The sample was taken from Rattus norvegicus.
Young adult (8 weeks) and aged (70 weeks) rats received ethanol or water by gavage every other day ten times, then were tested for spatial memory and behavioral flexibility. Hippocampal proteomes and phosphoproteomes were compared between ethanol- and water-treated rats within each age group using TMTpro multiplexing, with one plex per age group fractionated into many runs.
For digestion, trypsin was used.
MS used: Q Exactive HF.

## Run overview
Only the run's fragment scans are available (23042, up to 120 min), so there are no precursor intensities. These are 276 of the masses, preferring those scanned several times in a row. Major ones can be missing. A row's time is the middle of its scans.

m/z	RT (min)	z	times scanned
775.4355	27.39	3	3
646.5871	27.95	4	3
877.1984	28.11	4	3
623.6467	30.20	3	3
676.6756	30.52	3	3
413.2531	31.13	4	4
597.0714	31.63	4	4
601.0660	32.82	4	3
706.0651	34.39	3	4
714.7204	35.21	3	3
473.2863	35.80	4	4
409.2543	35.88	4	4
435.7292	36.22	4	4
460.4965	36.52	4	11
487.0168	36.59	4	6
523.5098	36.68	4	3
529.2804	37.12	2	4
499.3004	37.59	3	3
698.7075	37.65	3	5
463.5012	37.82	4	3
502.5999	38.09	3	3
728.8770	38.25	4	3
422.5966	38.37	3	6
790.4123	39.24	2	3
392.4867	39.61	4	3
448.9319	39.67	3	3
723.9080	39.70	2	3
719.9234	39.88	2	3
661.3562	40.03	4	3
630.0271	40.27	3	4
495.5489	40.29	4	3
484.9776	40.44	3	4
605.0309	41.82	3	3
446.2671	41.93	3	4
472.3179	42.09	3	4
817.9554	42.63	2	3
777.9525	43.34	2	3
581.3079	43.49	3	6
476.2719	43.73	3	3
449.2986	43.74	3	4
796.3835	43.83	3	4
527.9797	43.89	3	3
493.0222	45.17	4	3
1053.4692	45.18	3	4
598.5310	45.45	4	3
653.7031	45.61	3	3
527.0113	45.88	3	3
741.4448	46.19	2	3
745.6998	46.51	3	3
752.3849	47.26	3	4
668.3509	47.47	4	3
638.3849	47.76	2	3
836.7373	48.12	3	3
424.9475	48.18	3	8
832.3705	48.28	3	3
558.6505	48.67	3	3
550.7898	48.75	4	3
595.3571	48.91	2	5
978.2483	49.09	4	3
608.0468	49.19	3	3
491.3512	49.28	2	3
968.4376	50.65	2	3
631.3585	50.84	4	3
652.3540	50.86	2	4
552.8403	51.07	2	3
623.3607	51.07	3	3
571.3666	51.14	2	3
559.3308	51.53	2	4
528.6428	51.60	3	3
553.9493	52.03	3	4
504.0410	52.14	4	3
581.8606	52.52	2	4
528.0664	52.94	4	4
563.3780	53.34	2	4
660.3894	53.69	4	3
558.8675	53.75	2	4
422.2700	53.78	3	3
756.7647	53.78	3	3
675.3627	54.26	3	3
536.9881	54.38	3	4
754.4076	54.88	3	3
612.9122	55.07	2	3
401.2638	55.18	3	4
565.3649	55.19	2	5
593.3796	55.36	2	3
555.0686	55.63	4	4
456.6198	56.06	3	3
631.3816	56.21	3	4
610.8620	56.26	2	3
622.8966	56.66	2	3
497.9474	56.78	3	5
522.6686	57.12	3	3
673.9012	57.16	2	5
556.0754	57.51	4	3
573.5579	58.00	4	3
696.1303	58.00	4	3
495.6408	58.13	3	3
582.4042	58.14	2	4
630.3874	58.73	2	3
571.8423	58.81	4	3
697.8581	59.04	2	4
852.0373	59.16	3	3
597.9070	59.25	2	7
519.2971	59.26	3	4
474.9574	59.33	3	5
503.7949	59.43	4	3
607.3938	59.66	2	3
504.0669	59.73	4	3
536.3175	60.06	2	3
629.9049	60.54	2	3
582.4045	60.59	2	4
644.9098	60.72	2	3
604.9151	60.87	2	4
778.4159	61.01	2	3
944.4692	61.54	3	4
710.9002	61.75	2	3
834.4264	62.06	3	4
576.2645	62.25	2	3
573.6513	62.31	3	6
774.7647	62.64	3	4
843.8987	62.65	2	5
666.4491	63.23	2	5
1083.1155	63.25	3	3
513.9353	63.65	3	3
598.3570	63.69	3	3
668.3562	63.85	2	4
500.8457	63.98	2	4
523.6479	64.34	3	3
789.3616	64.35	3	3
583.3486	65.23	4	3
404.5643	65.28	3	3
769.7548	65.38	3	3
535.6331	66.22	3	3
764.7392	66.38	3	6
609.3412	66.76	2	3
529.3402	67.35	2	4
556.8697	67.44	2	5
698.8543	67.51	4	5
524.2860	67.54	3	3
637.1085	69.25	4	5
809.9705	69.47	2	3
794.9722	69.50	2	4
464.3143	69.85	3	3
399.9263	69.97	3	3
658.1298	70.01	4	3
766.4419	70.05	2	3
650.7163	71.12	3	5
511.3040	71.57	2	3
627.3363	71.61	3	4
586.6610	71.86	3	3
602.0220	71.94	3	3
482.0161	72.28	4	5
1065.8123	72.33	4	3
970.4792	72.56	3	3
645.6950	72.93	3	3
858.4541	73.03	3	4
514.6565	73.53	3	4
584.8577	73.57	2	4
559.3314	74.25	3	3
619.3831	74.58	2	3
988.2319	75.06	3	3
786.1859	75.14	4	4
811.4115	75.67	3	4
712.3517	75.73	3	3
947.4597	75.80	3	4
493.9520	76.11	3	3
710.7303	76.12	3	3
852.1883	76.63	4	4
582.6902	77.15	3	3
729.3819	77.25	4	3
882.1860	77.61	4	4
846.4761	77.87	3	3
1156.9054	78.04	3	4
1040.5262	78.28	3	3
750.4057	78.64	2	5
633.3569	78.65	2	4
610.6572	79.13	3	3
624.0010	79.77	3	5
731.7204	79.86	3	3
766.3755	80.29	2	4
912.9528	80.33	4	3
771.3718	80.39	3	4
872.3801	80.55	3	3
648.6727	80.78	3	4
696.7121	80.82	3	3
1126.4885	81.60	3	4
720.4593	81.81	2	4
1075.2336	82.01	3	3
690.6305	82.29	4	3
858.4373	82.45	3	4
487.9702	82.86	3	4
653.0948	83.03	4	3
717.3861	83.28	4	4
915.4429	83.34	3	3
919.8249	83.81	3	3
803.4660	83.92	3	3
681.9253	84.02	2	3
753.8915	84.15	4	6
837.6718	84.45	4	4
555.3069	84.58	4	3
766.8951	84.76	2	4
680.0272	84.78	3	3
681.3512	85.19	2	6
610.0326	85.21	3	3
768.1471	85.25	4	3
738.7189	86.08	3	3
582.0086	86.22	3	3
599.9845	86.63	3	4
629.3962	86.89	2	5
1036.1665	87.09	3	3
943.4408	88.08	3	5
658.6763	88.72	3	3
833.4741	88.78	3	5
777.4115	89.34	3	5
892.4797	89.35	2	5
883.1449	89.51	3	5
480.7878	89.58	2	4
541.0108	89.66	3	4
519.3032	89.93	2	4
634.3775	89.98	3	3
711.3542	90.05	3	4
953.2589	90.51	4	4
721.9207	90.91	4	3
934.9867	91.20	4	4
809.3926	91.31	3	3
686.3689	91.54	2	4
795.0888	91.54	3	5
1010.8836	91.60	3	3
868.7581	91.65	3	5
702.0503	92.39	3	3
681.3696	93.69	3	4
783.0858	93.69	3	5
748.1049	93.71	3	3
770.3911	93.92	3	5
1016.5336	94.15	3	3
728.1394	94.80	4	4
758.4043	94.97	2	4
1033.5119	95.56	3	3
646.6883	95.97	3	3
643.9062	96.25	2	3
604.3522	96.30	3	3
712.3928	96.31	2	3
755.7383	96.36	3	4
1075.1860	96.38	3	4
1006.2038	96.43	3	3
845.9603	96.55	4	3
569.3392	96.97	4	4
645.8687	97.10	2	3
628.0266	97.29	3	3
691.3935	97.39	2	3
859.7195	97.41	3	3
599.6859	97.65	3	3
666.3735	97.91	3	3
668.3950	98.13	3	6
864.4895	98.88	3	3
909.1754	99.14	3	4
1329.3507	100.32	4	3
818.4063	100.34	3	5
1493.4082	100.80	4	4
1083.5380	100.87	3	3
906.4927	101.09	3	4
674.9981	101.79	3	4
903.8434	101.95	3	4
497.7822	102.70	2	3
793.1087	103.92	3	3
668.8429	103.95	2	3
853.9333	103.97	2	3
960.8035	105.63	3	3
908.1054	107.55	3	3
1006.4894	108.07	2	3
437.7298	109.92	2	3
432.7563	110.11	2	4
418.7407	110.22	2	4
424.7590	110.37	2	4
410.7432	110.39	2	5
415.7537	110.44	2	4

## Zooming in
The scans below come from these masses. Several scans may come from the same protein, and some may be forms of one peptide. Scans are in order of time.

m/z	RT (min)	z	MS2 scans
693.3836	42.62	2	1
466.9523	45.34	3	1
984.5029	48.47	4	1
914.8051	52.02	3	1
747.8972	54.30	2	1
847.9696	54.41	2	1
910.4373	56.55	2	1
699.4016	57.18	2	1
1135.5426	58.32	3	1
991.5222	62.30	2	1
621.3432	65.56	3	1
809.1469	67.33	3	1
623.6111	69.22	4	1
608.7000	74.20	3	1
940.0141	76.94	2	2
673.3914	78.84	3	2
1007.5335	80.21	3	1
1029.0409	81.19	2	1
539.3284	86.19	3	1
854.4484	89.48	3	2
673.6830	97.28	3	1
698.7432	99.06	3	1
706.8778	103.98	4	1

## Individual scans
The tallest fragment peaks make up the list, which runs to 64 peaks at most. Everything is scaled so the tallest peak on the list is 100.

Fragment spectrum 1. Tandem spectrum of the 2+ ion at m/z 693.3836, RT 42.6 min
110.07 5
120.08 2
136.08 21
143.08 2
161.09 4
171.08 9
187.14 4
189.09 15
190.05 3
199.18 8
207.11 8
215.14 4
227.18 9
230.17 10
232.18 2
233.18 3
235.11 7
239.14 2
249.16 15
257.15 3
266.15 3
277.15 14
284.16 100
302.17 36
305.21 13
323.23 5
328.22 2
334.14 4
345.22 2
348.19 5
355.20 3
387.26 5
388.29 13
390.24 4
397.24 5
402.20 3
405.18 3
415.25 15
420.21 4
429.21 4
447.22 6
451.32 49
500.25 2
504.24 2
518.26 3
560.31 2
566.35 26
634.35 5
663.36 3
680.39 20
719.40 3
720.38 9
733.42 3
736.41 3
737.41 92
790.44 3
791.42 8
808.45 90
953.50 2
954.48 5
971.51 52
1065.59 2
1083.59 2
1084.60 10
Interpretation: STILYAGNDK(tmtpro), probability 99%
Marked peaks:
Imm-Y	136.08
a2	161.09
b2-H2O	171.08
internal TI-CO	187.14
b2	189.09
internal IL-CO	199.18
internal YA-CO	207.11
internal TI	215.14
internal IL	227.18
internal YA	235.11
internal LY-CO	249.16
internal LY	277.15
b3-H2O	284.16
b3	302.17
whole tag	305.21
internal TIL	328.22
internal LYA	348.19
a4	387.26
internal ILY	390.24
b4-H2O	397.24
b4	415.25
y1	451.32
b5-H2O	560.31
y2	566.35
y3-NH3	663.36
y3	680.39
y4-H2O	719.40
y4-NH3	720.38
y4	737.41
y5-H2O	790.44
y5-NH3	791.42
y5	808.45
y6-H2O	953.50
y6-NH3	954.48
y6	971.51
y7	1084.60

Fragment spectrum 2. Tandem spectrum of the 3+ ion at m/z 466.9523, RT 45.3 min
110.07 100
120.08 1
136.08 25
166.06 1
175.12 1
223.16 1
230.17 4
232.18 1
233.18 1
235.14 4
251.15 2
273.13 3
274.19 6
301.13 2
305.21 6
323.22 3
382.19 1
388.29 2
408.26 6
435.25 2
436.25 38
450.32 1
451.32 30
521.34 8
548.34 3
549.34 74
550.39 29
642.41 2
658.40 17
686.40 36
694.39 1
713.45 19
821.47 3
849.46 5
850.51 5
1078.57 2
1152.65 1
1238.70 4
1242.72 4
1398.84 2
Interpretation: (tmtpro)-MGWGLVK(tmtpro), probability 35%; or something else, probability 65%
Marked peaks:
internal GWG	301.13
whole tag	305.21
a1	408.26
b1	436.25
y1	451.32
y2	550.39
a5	821.47
b5	849.46
prec	1398.84

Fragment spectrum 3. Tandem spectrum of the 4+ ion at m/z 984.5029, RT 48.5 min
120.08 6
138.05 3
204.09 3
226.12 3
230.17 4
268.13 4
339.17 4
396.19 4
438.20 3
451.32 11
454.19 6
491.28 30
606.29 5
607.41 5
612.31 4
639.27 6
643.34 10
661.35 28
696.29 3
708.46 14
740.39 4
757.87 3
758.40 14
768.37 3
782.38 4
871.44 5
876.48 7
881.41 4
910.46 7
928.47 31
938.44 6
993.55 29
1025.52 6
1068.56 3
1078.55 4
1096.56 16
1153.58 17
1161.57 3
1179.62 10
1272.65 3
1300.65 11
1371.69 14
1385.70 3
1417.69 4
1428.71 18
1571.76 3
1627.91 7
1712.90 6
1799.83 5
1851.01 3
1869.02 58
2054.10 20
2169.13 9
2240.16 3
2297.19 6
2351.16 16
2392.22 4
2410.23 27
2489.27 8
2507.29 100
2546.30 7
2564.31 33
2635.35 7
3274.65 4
Interpretation: (tmtpro)-GEP(ox)GPP(ox)GPAGFAGP(ox)P(ox)GADGQP(ox)GAK(tmtpro)GEP(ox)GDTGVK(tmtpro), probability 75%; or something else, probability 25%
Marked peaks:
Imm-F	120.08
internal GPA	226.12
internal P(ox)GP	268.13
internal P(ox)GPA	339.17
internal P(ox)GPAG	396.19
internal P(ox)GPP(ox)G	438.20
y1	451.32
b2	491.28
y3	607.41
b4-H2O	643.34
b4	661.35
y4	708.46
b5-H2O	740.39
b5	758.40
b6	871.44
b7-H2O	910.46
b7	928.47
y7	993.55
b8	1025.52
y16-NH3^2	1068.56
b9-H2O	1078.55
b9	1096.56
b10	1153.58
y9	1179.62
a11	1272.65
b11	1300.65
b12	1371.69
b13	1428.71
y20-H2O	2489.27
y20	2507.29
y21-H2O	2546.30
y21	2564.31
y22	2635.35
y29	3274.65

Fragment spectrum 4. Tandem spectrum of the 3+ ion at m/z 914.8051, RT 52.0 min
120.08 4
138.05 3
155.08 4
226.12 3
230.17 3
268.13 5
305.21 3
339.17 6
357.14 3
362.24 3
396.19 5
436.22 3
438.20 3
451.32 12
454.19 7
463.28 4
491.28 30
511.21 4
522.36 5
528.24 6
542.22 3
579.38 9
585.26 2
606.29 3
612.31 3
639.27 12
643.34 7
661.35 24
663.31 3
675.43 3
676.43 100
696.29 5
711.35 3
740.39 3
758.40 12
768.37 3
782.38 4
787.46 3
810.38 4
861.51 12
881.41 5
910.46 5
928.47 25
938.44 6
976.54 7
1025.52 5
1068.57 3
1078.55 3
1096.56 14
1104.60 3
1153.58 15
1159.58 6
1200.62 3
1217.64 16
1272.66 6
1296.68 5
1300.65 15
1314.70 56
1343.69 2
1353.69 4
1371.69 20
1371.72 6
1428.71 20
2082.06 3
Interpretation: (tmtpro)-GEP(ox)GPP(ox)GPAGFAGPP(ox)GADGQPGAK(tmtpro), probability 75%; or something else, probability 25%
Marked peaks:
Imm-F	120.08
internal GP	155.08
internal QP	226.12
internal P(ox)GP	268.13
whole tag	305.21
internal P(ox)GPA	339.17
internal P(ox)GAD	357.14
b1	362.24
internal P(ox)GPAG	396.19
internal PP(ox)GPA	436.22
internal P(ox)GPP(ox)G	438.20
y1	451.32
internal PP(ox)GAD	454.19
a2	463.28
b2	491.28
internal PP(ox)GADG	511.21
y2	522.36
internal P(ox)GADGQ	542.22
y3	579.38
b4-H2O	643.34
b4	661.35
y4	676.43
b5-H2O	740.39
b5	758.40
y5-NH3	787.46
y6	861.51
b7-H2O	910.46
b7	928.47
y7	976.54
b8	1025.52
a9	1068.57
b9-H2O	1078.55
b9	1096.56
y9	1104.60
b10	1153.58
y10-NH3	1200.62
y10	1217.64
a11	1272.66
y11-H2O	1296.68
b11	1300.65
y11	1314.70
a12	1343.69
b12	1371.69
y12	1371.72
b13	1428.71
y20	2082.06

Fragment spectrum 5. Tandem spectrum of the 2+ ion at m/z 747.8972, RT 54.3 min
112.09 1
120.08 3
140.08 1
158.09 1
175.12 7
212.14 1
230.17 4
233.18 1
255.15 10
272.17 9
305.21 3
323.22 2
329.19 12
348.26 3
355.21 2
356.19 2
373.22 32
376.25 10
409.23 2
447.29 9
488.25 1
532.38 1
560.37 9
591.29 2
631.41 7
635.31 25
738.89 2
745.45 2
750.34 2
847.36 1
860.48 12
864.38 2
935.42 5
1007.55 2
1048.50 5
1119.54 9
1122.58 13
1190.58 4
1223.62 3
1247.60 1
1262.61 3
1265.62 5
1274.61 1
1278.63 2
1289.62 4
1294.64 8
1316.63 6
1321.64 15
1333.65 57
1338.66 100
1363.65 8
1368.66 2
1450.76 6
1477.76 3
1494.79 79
Interpretation: (tmtpro)-AALANDFDTPR, probability 99%
Marked peaks:
Imm-R-NH3	112.09
Imm-F	120.08
y1-NH3	158.09
y1	175.12
y2-NH3	255.15
y2	272.17
whole tag	305.21
a1	348.26
y3-H2O	355.21
y3-NH3	356.19
y3	373.22
b1	376.25
b2	447.29
y4	488.25
a3	532.38
b3	560.37
b4	631.41
y5	635.31
prec-H2O^2	738.89
b5	745.45
y6	750.34
y7-NH3	847.36
b6	860.48
y7	864.38
y8	935.42
b7	1007.55
y9	1048.50
y10	1119.54
b8	1122.58
b9	1223.62
prec	1494.79

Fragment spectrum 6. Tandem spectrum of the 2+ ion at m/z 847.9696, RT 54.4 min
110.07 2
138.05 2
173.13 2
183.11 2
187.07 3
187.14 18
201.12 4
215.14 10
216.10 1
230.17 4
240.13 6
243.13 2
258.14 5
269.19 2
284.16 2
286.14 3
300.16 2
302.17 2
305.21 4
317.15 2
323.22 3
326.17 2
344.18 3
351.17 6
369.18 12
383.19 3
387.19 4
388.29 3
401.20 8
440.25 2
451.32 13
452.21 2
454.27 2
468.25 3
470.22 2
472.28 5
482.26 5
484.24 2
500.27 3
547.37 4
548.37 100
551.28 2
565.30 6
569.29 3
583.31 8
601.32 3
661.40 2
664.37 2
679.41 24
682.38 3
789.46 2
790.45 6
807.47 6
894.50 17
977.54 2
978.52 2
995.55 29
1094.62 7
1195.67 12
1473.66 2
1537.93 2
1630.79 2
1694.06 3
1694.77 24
Interpretation: TIEGVTVTSQMPK(tmtpro), probability 99%
Marked peaks:
internal VT-CO	173.13
internal VT-H2O	183.11
internal EG	187.07
a2	187.14
internal VT	201.12
b2	215.14
internal SQ	216.10
internal GVT-H2O	240.13
internal IE	243.13
internal GVT	258.14
internal TVT-H2O	284.16
internal EGV	286.14
internal IEG	300.16
internal TVT	302.17
whole tag	305.21
internal TSQ	317.15
b3-H2O	326.17
b3	344.18
b4-H2O	383.19
internal EGVT	387.19
b4	401.20
y1	451.32
a5	472.28
b5-H2O	482.26
b5	500.27
y2	548.37
b6-H2O	583.31
b6	601.32
y3-H2O	661.40
y3	679.41
b7-H2O	682.38
y4-H2O	789.46
y4-NH3	790.45
y4	807.47
y5	894.50
y6-H2O	977.54
y6-NH3	978.52
y6	995.55
y7	1094.62
y8	1195.67

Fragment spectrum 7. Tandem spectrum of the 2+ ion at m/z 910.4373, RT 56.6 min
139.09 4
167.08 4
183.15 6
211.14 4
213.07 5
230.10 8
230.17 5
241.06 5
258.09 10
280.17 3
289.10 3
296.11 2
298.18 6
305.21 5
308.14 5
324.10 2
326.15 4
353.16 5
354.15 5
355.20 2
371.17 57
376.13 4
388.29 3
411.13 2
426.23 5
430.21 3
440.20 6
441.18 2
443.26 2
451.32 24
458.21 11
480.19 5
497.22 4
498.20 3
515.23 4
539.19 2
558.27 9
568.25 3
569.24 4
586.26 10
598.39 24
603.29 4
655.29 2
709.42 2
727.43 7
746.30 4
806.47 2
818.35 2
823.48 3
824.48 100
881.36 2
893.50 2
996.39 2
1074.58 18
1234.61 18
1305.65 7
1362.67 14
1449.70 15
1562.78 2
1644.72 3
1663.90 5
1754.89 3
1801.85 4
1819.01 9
Interpretation: C(cam)PLSGAC(cam)YSPEFK(tmtpro), probability 99%
Marked peaks:
internal PL-CO	183.15
internal PL	211.14
a2	230.10
b2	258.09
internal PLS-H2O	280.17
internal GAC(cam)	289.10
internal C(cam)Y-CO	296.11
internal PLS	298.18
whole tag	305.21
internal C(cam)Y	324.10
b3-H2O	353.16
internal PLSG	355.20
b3	371.17
internal SGAC(cam)	376.13
internal C(cam)YS	411.13
internal PLSGA	426.23
a4	430.21
b4-H2O	440.20
y1	451.32
b4	458.21
b5-H2O	497.22
b5	515.23
a6	558.27
b6-H2O	568.25
b6	586.26
y2	598.39
y3-H2O	709.42
y3	727.43
b7	746.30
y4-H2O	806.47
y4	824.48
y5-H2O	893.50
b9	996.39
y6	1074.58
y7	1234.61
y8	1305.65
y9	1362.67
y10	1449.70
y11	1562.78

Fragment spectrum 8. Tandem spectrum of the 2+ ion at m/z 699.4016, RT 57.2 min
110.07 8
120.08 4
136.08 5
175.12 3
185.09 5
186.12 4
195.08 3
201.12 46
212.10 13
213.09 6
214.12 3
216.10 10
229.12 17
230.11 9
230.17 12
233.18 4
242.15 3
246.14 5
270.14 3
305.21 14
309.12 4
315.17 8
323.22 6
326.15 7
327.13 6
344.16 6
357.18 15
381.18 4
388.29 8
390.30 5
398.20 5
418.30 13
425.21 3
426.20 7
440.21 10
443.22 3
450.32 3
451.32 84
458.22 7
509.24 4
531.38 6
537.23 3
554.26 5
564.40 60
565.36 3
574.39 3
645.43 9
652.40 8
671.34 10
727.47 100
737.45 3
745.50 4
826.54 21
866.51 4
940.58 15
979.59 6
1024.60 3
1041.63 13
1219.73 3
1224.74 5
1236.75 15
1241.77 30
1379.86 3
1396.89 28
Interpretation: DIQTNVYIK(tmtpro), probability 99%
Marked peaks:
Imm-Y	136.08
internal NV-CO	186.12
a2	201.12
internal QT-H2O	212.10
internal NV	214.12
internal TN	216.10
b2	229.12
internal QT	230.11
internal IQ	242.15
whole tag	305.21
internal TNV	315.17
internal QTN-H2O	326.15
internal QTN	344.16
b3	357.18
b4-H2O	440.21
internal QTNV	443.22
y1	451.32
b4	458.22
b5-H2O	554.26
y2	564.40
b6	671.34
y3	727.47
y4	826.54
y5	940.58
y6-NH3	1024.60
y6	1041.63

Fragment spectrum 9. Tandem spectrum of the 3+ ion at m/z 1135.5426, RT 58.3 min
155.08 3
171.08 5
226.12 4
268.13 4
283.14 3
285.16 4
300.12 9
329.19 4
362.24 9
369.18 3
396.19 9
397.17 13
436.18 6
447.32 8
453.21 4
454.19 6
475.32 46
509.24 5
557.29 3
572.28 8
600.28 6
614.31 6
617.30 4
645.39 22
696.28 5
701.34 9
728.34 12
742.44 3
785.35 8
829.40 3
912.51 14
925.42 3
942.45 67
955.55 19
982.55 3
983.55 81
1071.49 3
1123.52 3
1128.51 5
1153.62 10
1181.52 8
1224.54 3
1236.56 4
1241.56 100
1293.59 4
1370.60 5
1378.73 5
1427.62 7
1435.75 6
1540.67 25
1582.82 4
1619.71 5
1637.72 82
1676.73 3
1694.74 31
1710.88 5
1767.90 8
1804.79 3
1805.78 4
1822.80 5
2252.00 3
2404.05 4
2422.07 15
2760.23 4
Interpretation: (tmtpro)-GLP(ox)GPP(ox)GAP(ox)GPQGFQGPP(ox)GEP(ox)GEP(ox)GASGPMGPR, probability 75%; or something else, probability 25%
Marked peaks:
internal GP	155.08
internal P(ox)G	171.08
internal PQ	226.12
internal P(ox)GP	268.13
internal GPQ	283.14
internal P(ox)GE	300.12
y3	329.19
b1	362.24
internal P(ox)GPQ	396.19
internal PP(ox)GE	397.17
a2	447.32
internal P(ox)GPQG	453.21
b2	475.32
internal P(ox)GPP(ox)GA	509.24
y5	557.29
internal P(ox)GPQGF	600.28
y6	614.31
b4	645.39
y7	701.34
b5	742.44
y9	829.40
b7	912.51
y10-NH3	925.42
y10	942.45
a8	955.55
b8	983.55
y11	1071.49
y12	1128.51
b10	1153.62
y13-NH3	1224.54
y13	1241.56
y14	1370.60
b12	1378.73
y15	1427.62
b13	1435.75
y16	1540.67
b14	1582.82
y17-H2O	1619.71
y17	1637.72
y18-H2O	1676.73
y18	1694.74
b15	1710.88
b16	1767.90
y19-H2O	1804.79
y19-NH3	1805.78
y19	1822.80
y23	2252.00
y25-H2O	2404.05
y25	2422.07
y29	2760.23

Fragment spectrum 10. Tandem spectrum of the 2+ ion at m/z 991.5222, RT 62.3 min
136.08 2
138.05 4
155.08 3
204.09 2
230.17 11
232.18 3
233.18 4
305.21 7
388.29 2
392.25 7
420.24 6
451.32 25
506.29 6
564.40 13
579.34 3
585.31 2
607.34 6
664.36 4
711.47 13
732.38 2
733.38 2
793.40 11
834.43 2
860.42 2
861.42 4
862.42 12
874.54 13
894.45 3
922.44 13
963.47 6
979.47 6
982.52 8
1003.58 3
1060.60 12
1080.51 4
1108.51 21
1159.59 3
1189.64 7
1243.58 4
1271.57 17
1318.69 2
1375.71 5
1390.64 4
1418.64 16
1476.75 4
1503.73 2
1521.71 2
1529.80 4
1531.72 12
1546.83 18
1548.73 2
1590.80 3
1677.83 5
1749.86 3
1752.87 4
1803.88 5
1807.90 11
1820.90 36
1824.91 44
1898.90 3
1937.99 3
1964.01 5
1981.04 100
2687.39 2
Interpretation: (tmtpro)-SNTGEEGEYFLK(tmtpro), probability 99%
Marked peaks:
Imm-Y	136.08
whole tag	305.21
b1	392.25
y1	451.32
b2	506.29
y2	564.40
a3	579.34
b3	607.34
b4	664.36
y3	711.47
b5	793.40
y4	874.54
a6	894.45
b6	922.44
b7	979.47
prec-H2O^2	982.52
y5	1003.58
y6	1060.60
a8	1080.51
b8	1108.51
y7	1189.64
a9	1243.58
b9	1271.57
y8	1318.69
y9	1375.71
a10	1390.64
b10	1418.64
y10	1476.75
a11	1503.73
b11	1531.72
y11	1590.80

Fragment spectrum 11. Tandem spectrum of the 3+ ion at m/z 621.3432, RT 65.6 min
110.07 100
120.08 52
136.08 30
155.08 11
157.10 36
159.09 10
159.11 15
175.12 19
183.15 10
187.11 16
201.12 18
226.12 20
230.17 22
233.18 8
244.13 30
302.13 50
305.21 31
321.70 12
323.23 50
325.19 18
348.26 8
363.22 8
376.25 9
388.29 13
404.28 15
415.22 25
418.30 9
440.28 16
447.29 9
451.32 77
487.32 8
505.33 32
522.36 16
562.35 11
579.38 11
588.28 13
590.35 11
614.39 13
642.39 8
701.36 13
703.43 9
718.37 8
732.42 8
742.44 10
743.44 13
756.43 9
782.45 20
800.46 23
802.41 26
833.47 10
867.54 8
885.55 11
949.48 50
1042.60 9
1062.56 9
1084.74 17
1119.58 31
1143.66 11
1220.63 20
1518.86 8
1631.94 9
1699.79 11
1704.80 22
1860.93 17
Interpretation: (tmtpro)-VTHTGIFTLYSYR, probability 99%
Marked peaks:
Imm-H	110.07
Imm-F	120.08
Imm-Y	136.08
y1	175.12
whole tag	305.21
b3^2	321.70
b4-H2O^2	363.22
b1	404.28
b2-H2O	487.32
b2	505.33
y4	588.28
a3	614.39
b3	642.39
y5	701.36
b4	743.44
b5-H2O	782.45
b5	800.46
y6	802.41
y7	949.48
b7-H2O	1042.60
y8	1062.56
y9	1119.58
b8-H2O	1143.66
y10	1220.63

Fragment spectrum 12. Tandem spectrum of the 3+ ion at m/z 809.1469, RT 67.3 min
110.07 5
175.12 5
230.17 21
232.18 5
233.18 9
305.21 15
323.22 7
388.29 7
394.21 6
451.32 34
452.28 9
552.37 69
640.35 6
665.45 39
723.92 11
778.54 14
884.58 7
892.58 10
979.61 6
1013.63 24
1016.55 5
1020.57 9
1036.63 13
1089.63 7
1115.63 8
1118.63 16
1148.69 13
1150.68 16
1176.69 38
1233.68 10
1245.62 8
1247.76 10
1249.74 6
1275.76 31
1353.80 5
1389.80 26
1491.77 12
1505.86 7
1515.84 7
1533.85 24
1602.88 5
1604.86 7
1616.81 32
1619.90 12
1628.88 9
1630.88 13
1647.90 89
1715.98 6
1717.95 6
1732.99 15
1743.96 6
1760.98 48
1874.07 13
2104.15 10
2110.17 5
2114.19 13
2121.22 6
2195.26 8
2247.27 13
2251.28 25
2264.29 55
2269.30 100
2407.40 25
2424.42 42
Interpretation: (tmtpro)-FK(tmtpro)EYVNGSNLITK(tmtpro), probability 99%
Marked peaks:
whole tag	305.21
y1	451.32
b1	452.28
y2	552.37
y3	665.45
b7^2	723.92
y4	778.54
b2	884.58
y5	892.58
y6	979.61
b3	1013.63
y7	1036.63
a4	1148.69
y8	1150.68
b4	1176.69
a5	1247.76
y9	1249.74
b5	1275.76
b6	1389.80
a8	1505.86
b8-H2O	1515.84
b8	1533.85
a9	1619.90
b9-NH3	1630.88
b9	1647.90
a10	1732.99
b10-NH3	1743.96
b10	1760.98
b11	1874.07

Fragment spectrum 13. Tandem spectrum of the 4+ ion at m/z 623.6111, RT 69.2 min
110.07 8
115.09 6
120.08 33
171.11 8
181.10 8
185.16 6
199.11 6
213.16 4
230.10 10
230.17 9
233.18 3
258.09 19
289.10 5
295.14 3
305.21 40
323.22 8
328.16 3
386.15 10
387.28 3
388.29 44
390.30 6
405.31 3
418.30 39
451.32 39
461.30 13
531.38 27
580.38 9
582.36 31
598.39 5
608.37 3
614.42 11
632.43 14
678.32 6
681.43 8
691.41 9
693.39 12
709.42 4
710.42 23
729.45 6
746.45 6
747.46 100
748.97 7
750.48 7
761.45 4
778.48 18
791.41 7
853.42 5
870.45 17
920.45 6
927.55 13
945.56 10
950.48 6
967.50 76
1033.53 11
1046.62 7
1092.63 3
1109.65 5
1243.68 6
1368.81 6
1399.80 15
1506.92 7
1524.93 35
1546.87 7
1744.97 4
Interpretation: (tmtpro)-LITDPTFK(tmtpro)PC(cam)QMK(tmtpro), probability 99%
Marked peaks:
Imm-F	120.08
internal PT-CO	171.11
internal PT-H2O	181.10
internal PT	199.11
internal PC(cam)-CO	230.10
internal PC(cam)	258.09
internal C(cam)Q	289.10
whole tag	305.21
internal PC(cam)Q	386.15
a1	390.30
b1	418.30
y1	451.32
b2	531.38
internal FK(tmtpro)	580.38
y2	582.36
b3-H2O	614.42
b3	632.43
internal TFK(tmtpro)	681.43
y3-NH3	693.39
y3	710.42
b4-H2O	729.45
b4	747.46
internal PTFK(tmtpro)	778.48
y4-NH3	853.42
y4	870.45
b6-H2O	927.55
b6	945.56
y5-NH3	950.48
y5	967.50
b7	1092.63
y6	1399.80
b8-H2O	1506.92
b8	1524.93
y7	1546.87
y9	1744.97

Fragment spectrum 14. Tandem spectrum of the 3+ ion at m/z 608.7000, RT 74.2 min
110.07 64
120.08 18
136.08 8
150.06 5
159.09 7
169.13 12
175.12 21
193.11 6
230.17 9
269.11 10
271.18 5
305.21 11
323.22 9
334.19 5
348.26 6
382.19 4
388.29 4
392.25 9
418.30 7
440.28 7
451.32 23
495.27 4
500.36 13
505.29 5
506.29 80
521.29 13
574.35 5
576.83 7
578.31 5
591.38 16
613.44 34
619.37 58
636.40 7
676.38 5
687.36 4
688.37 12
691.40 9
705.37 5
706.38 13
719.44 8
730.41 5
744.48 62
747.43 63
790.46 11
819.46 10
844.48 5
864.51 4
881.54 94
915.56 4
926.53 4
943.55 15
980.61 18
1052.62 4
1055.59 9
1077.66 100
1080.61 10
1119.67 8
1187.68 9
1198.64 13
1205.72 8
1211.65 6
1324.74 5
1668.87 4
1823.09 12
Interpretation: (tmtpro)-SNLQPVHMILVLR, probability 99%
Marked peaks:
Imm-H	110.07
y1	175.12
internal HM	269.11
y2-NH3	271.18
whole tag	305.21
internal PVH	334.19
internal HMI	382.19
b1	392.25
internal HMIL	495.27
y4	500.36
b2	506.29
internal PVHMI	578.31
a3	591.38
y5	613.44
b3	619.37
internal PVHMIL	691.40
a4	719.44
b4-NH3	730.41
y6	744.48
b4	747.43
b5	844.48
y7-NH3	864.51
y7	881.54
a6	915.56
b6-NH3	926.53
b6	943.55
y8	980.61
a7	1052.62
y9	1077.66
b7	1080.61
y10	1205.72
b8	1211.65
b9	1324.74

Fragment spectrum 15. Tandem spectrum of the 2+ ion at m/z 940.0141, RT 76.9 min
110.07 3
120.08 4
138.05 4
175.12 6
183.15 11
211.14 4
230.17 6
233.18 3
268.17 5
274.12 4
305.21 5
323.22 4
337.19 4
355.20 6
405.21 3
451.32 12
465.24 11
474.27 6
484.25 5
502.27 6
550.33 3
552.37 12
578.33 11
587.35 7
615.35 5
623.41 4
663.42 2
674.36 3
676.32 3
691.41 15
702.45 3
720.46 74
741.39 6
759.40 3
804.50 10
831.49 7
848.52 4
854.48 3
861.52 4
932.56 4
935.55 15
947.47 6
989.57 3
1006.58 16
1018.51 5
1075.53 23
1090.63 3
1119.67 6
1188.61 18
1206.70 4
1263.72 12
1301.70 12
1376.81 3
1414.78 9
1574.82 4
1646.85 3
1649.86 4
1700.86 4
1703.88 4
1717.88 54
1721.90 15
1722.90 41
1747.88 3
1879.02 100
Interpretation: (tmtpro)-C(cam)LLLGAGTLGC(cam)NVAR, probability 99%
Marked peaks:
y1	175.12
whole tag	305.21
b1	465.24
a2	550.33
b2	578.33
a3	663.42
y6	676.32
b3	691.41
b4	804.50
b5	861.52
b6	932.56
y9	947.47
b7	989.57
y10	1018.51
y11	1075.53
b8	1090.63
y12	1188.61
y13	1301.70
y14	1414.78
prec	1879.02

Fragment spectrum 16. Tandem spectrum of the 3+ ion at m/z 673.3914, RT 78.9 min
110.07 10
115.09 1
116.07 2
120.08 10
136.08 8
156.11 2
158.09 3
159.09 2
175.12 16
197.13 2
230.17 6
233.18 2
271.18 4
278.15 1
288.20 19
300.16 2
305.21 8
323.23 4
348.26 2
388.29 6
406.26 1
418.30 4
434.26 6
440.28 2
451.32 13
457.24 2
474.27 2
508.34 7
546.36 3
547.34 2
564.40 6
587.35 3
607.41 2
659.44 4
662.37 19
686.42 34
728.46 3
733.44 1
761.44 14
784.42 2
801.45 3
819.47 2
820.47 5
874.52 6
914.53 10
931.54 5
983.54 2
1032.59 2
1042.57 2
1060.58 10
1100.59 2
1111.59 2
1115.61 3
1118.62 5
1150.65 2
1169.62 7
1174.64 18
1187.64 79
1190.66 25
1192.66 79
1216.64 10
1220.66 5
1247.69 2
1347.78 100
Interpretation: (tmtpro)-LQLC(cam)YQLSTVGK(tmtpro), probability 90%
Marked peaks:
Imm-Y	136.08
whole tag	305.21
b1	418.30
y1	451.32
y2	508.34
b2	546.36
y3	607.41
b3	659.44
b4	819.47

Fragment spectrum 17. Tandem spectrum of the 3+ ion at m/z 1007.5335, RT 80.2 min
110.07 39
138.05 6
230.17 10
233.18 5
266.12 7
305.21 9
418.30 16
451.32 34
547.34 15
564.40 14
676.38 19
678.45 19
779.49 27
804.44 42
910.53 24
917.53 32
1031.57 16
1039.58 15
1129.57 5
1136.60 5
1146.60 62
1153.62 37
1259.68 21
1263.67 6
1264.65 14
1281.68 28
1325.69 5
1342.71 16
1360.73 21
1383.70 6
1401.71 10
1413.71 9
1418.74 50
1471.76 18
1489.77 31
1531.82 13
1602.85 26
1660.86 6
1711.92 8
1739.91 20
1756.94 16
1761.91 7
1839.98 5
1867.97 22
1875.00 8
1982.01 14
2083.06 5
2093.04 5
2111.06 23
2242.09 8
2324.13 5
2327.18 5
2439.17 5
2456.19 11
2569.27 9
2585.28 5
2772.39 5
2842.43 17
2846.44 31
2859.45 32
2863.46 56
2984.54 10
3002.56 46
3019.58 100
Interpretation: (tmtpro)-LEEQLNDLTELHQNEMTNLK(tmtpro), probability 99%
Marked peaks:
Imm-H	110.07
internal HQ	266.12
whole tag	305.21
b1	418.30
y1	451.32
b2	547.34
y2	564.40
b3	676.38
y3	678.45
y4	779.49
b4	804.44
y5	910.53
b5	917.53
b6	1031.57
y6	1039.58
b7-NH3	1129.57
y7-NH3	1136.60
b7	1146.60
y7	1153.62
b8	1259.68
y8-H2O	1263.67
y8-NH3	1264.65
y8	1281.68
b9-H2O	1342.71
b9	1360.73
y9-NH3	1401.71
y9	1418.74
b10-H2O	1471.76
b10	1489.77
y10	1531.82
b11	1602.85
y11	1660.86
a12	1711.92
b12	1739.91
y12	1761.91
a13	1839.98
b13	1867.97
y13	1875.00
b14	1982.01
a15	2083.06
b15-H2O	2093.04
b15	2111.06
b16	2242.09
b18-H2O	2439.17
y19-H2O	2585.28

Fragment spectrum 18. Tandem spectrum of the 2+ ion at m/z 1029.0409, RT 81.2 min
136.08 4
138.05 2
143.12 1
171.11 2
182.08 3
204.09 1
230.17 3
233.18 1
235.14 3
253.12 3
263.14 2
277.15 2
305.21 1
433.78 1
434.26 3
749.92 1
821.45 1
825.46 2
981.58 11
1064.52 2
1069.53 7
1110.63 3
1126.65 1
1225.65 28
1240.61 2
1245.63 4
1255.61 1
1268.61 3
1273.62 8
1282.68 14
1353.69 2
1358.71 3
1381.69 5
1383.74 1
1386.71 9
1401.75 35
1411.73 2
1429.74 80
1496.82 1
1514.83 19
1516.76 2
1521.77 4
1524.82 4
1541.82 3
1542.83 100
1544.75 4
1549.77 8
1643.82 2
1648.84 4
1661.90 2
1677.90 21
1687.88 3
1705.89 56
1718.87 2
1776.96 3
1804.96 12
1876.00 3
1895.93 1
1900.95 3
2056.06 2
Interpretation: (tmtpro)-EK(tmtpro)DEDGFLYVAY, probability 99%
Marked peaks:
Imm-Y	136.08
internal VA-CO	143.12
internal VA	171.11
y1	182.08
internal YV-CO	235.14
y2	253.12
internal YV	263.14
internal LY	277.15
whole tag	305.21
b1	434.26
b3	981.58
b4	1110.63
b5	1225.65
b6	1282.68
a7	1401.75
b7-H2O	1411.73
b7	1429.74
a8	1514.83
b8-H2O	1524.82
b8	1542.83
a9	1677.90
b9-H2O	1687.88
b9	1705.89
a10	1776.96
b10	1804.96
b11	1876.00

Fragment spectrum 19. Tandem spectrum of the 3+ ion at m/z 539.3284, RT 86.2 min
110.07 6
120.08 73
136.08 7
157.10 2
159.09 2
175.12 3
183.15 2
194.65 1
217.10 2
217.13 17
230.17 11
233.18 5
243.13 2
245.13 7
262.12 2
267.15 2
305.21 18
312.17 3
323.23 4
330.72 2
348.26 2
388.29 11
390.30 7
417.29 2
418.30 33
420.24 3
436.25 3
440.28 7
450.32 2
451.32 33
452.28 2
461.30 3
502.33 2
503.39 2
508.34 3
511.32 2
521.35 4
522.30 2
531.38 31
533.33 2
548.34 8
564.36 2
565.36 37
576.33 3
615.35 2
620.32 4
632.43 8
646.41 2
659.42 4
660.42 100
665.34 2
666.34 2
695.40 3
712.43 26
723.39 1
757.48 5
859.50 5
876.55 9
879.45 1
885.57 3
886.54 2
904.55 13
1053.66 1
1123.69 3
Interpretation: (tmtpro)-LIEPFFNK(tmtpro), probability 99%
Marked peaks:
Imm-F	120.08
internal PF-CO	217.13
internal IE	243.13
internal PF	245.13
internal FN	262.12
whole tag	305.21
a1	390.30
b1	418.30
y1	451.32
a2	503.39
b2	531.38
prec-H2O^3	533.33
y2-NH3	548.34
y2	565.36
a3	632.43
b3	660.42
y3-NH3	695.40
y3	712.43
b4	757.48
y4	859.50
a5	876.55
b5-H2O	886.54
b5	904.55

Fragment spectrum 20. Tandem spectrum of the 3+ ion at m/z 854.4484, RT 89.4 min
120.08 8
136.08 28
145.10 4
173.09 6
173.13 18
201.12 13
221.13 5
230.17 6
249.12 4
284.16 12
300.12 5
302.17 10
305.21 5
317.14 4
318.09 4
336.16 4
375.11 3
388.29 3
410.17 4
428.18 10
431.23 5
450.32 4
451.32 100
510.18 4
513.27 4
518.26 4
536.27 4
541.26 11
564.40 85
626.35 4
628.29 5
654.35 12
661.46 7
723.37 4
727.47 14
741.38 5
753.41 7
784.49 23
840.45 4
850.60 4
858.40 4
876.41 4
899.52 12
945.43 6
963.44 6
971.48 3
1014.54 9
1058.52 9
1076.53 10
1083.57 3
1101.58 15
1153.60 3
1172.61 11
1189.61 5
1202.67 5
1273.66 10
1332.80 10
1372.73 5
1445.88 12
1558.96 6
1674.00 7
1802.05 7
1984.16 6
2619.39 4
Interpretation: SLTFSPDSQLLVTASDDGYIK(tmtpro), probability 95%
Marked peaks:
Imm-F	120.08
Imm-Y	136.08
internal TA-CO	145.10
internal TA	173.09
a2	173.13
b2	201.12
internal TF-CO	221.13
internal TF	249.12
b3-H2O	284.16
internal SPD	300.12
b3	302.17
whole tag	305.21
internal SDD	318.09
internal TFS	336.16
internal SDDG	375.11
internal PDSQ	428.18
b4-H2O	431.23
y1	451.32
b5-H2O	518.26
b5	536.27
internal PDSQL	541.26
y2	564.40
internal PDSQLL	654.35
y3	727.47
y4	784.49
y5	899.52
b9-H2O	945.43
b9	963.44
y6	1014.54
b10-H2O	1058.52
b10	1076.53
y7-H2O	1083.57
y7	1101.58
y8	1172.61
b11	1189.61
y9	1273.66
y10	1372.73

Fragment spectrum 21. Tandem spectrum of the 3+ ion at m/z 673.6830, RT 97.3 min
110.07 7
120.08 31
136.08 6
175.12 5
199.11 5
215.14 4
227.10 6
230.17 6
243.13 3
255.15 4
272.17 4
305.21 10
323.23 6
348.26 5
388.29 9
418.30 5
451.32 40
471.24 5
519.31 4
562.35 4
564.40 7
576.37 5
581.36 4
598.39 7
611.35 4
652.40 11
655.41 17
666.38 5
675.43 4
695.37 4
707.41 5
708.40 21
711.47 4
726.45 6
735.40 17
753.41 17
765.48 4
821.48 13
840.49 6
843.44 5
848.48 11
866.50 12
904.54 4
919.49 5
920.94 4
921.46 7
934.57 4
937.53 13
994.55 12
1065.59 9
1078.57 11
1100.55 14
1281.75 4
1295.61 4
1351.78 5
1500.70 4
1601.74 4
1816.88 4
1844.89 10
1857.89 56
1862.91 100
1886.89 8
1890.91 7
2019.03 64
Interpretation: (tmtpro)-LTGMPDLTLSFMNPR with a sodium ion in place of a proton (+21.982 Da) (unlocalised), probability 40%; or something else, probability 60%
Marked peaks:
Imm-F	120.08
y1	175.12
y2-NH3	255.15
y2	272.17
whole tag	305.21
b1	418.30
b3	576.37
b4	707.41
y9	1078.57
y11-NH3	1295.61
y13	1500.70
y14	1601.74
prec	2019.03

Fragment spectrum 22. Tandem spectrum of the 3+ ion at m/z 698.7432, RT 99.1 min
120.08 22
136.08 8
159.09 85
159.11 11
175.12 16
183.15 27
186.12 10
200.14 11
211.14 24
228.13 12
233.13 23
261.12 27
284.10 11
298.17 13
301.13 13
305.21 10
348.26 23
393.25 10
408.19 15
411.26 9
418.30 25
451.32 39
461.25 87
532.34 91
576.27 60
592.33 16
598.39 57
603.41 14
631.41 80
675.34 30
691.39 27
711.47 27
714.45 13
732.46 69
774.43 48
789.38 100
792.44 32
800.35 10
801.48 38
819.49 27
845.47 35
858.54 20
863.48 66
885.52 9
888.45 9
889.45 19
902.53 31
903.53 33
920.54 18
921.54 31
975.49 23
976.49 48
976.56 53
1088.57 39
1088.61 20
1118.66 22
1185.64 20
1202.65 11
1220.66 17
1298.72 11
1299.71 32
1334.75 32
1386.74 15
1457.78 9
Interpretation: (tmtpro)-TEGVTALPYFLFK(tmtpro), probability 99%
Marked peaks:
Imm-F	120.08
Imm-Y	136.08
whole tag	305.21
internal PYF	408.19
y1	451.32
b3	592.33
y2	598.39
b4	691.39
y3	711.47
b5-H2O	774.43
b5	792.44
b6-H2O	845.47
y4	858.54
b6	863.48
b7	976.56
y6	1118.66

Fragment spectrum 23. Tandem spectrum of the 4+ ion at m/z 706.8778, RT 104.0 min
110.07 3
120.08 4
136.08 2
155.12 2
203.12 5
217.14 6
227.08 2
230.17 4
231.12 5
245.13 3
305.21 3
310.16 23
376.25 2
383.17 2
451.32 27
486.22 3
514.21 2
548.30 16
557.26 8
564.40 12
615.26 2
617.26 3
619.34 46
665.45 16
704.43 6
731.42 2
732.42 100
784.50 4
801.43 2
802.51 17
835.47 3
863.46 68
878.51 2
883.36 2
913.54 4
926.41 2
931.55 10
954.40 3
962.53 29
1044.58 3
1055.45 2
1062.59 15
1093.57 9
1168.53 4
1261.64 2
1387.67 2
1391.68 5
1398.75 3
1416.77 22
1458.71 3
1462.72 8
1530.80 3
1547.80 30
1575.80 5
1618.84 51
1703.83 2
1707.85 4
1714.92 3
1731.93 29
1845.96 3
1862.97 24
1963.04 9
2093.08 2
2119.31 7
Interpretation: (tmtpro)-AGDALMVMIAMK(bio)MEHTIK(tmtpro), probability 90%
Marked peaks:
Imm-H	110.07
internal MV-CO	203.12
internal LM-CO	217.14
internal MV	231.12
internal LM	245.13
whole tag	305.21
b1	376.25
y1	451.32
internal MK(bio)	486.22
b3	548.30
internal AMK(bio)	557.26
y2	564.40
internal K(bio)ME	615.26
internal MK(bio)M	617.26
b4	619.34
y3	665.45
a5	704.43
b5	732.42
y4-H2O	784.50
y4	802.51
a6	835.47
b6	863.46
y5-H2O	913.54
y5	931.55
b7	962.53
y6-H2O	1044.58
y6	1062.59
b8	1093.57
y7-H2O	1398.75
y7	1416.77
y8	1547.80
y9	1618.84
y10	1731.93
y11	1862.97
y13	2093.08

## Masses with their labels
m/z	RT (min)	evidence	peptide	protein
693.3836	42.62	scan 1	STILYAGNDK(tmtpro)	Opcml (or a close relative)
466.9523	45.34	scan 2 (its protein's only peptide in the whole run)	(tmtpro)-MGWGLVK(tmtpro) (only a guess)	Ehmt2, if the peptide is right (rests on one peptide)
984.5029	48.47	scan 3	(tmtpro)-GEP(ox)GPP(ox)GPAGFAGP(ox)P(ox)GADGQP(ox)GAK(tmtpro)GEP(ox)GDTGVK(tmtpro) (uncertain)	Col1a1, if the peptide is right
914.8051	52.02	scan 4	(tmtpro)-GEP(ox)GPP(ox)GPAGFAGPP(ox)GADGQPGAK(tmtpro) (uncertain)	Col1a1, if the peptide is right
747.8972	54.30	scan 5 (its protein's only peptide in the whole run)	(tmtpro)-AALANDFDTPR	Cars2 (rests on one peptide)
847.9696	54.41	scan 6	TIEGVTVTSQMPK(tmtpro)	Ap3m2
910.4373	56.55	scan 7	C(cam)PLSGAC(cam)YSPEFK(tmtpro)	Copa
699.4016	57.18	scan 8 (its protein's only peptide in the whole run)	DIQTNVYIK(tmtpro)	Psmd8 (rests on one peptide)
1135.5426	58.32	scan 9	(tmtpro)-GLP(ox)GPP(ox)GAP(ox)GPQGFQGPP(ox)GEP(ox)GEP(ox)GASGPMGPR (uncertain)	Col1a1, if the peptide is right
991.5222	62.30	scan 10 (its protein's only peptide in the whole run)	(tmtpro)-SNTGEEGEYFLK(tmtpro)	Nova2 (rests on one peptide)
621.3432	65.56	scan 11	(tmtpro)-VTHTGIFTLYSYR	Pitrm1
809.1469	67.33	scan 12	(tmtpro)-FK(tmtpro)EYVNGSNLITK(tmtpro)	Srgap3
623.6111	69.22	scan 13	(tmtpro)-LITDPTFK(tmtpro)PC(cam)QMK(tmtpro)	Pitrm1
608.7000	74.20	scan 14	(tmtpro)-SNLQPVHMILVLR	Copa
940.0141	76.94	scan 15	(tmtpro)-C(cam)LLLGAGTLGC(cam)NVAR	Atg7
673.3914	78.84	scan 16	(tmtpro)-LQLC(cam)YQLSTVGK(tmtpro)	Copa
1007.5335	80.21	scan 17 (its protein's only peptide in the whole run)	(tmtpro)-LEEQLNDLTELHQNEMTNLK(tmtpro)	Tmcc2 (rests on one peptide)
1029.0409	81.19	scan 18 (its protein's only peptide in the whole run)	(tmtpro)-EK(tmtpro)DEDGFLYVAY	Gabarapl2 (rests on one peptide)
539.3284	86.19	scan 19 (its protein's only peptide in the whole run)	(tmtpro)-LIEPFFNK(tmtpro)	Parn (rests on one peptide)
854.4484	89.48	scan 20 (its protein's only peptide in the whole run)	SLTFSPDSQLLVTASDDGYIK(tmtpro)	Skic8 (rests on one peptide)
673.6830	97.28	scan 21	(tmtpro)-LTGMPDLTLSFMNPR with a sodium ion in place of a proton (+21.982 Da) (unlocalised) (only a guess)	Ap3m2, if the peptide is right
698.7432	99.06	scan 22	(tmtpro)-TEGVTALPYFLFK(tmtpro)	Atg7
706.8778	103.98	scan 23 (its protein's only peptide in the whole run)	(tmtpro)-AGDALMVMIAMK(bio)MEHTIK(tmtpro)	Mccc1 (rests on one peptide)

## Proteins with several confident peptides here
- Scans 7, 14 and 16: 3 peptides of Coatomer subunit alpha (Copa, G3V6T1). These scans cover residues 1013-1024, 1097-1109 and 1188-1200 of its 1227 residues.
- Scans 11 and 13: 2 peptides of Presequence protease, mitochondrial (Pitrm1, A0A0G2K6D5). These scans cover residues 840-852 and 910-922 of its 1035 residues.
- Scans 15 and 22: 2 peptides of Ubiquitin-like modifier-activating enzyme ATG7 (Atg7, Q641Y5). These scans cover residues 186-198 and 354-368 of its 698 residues.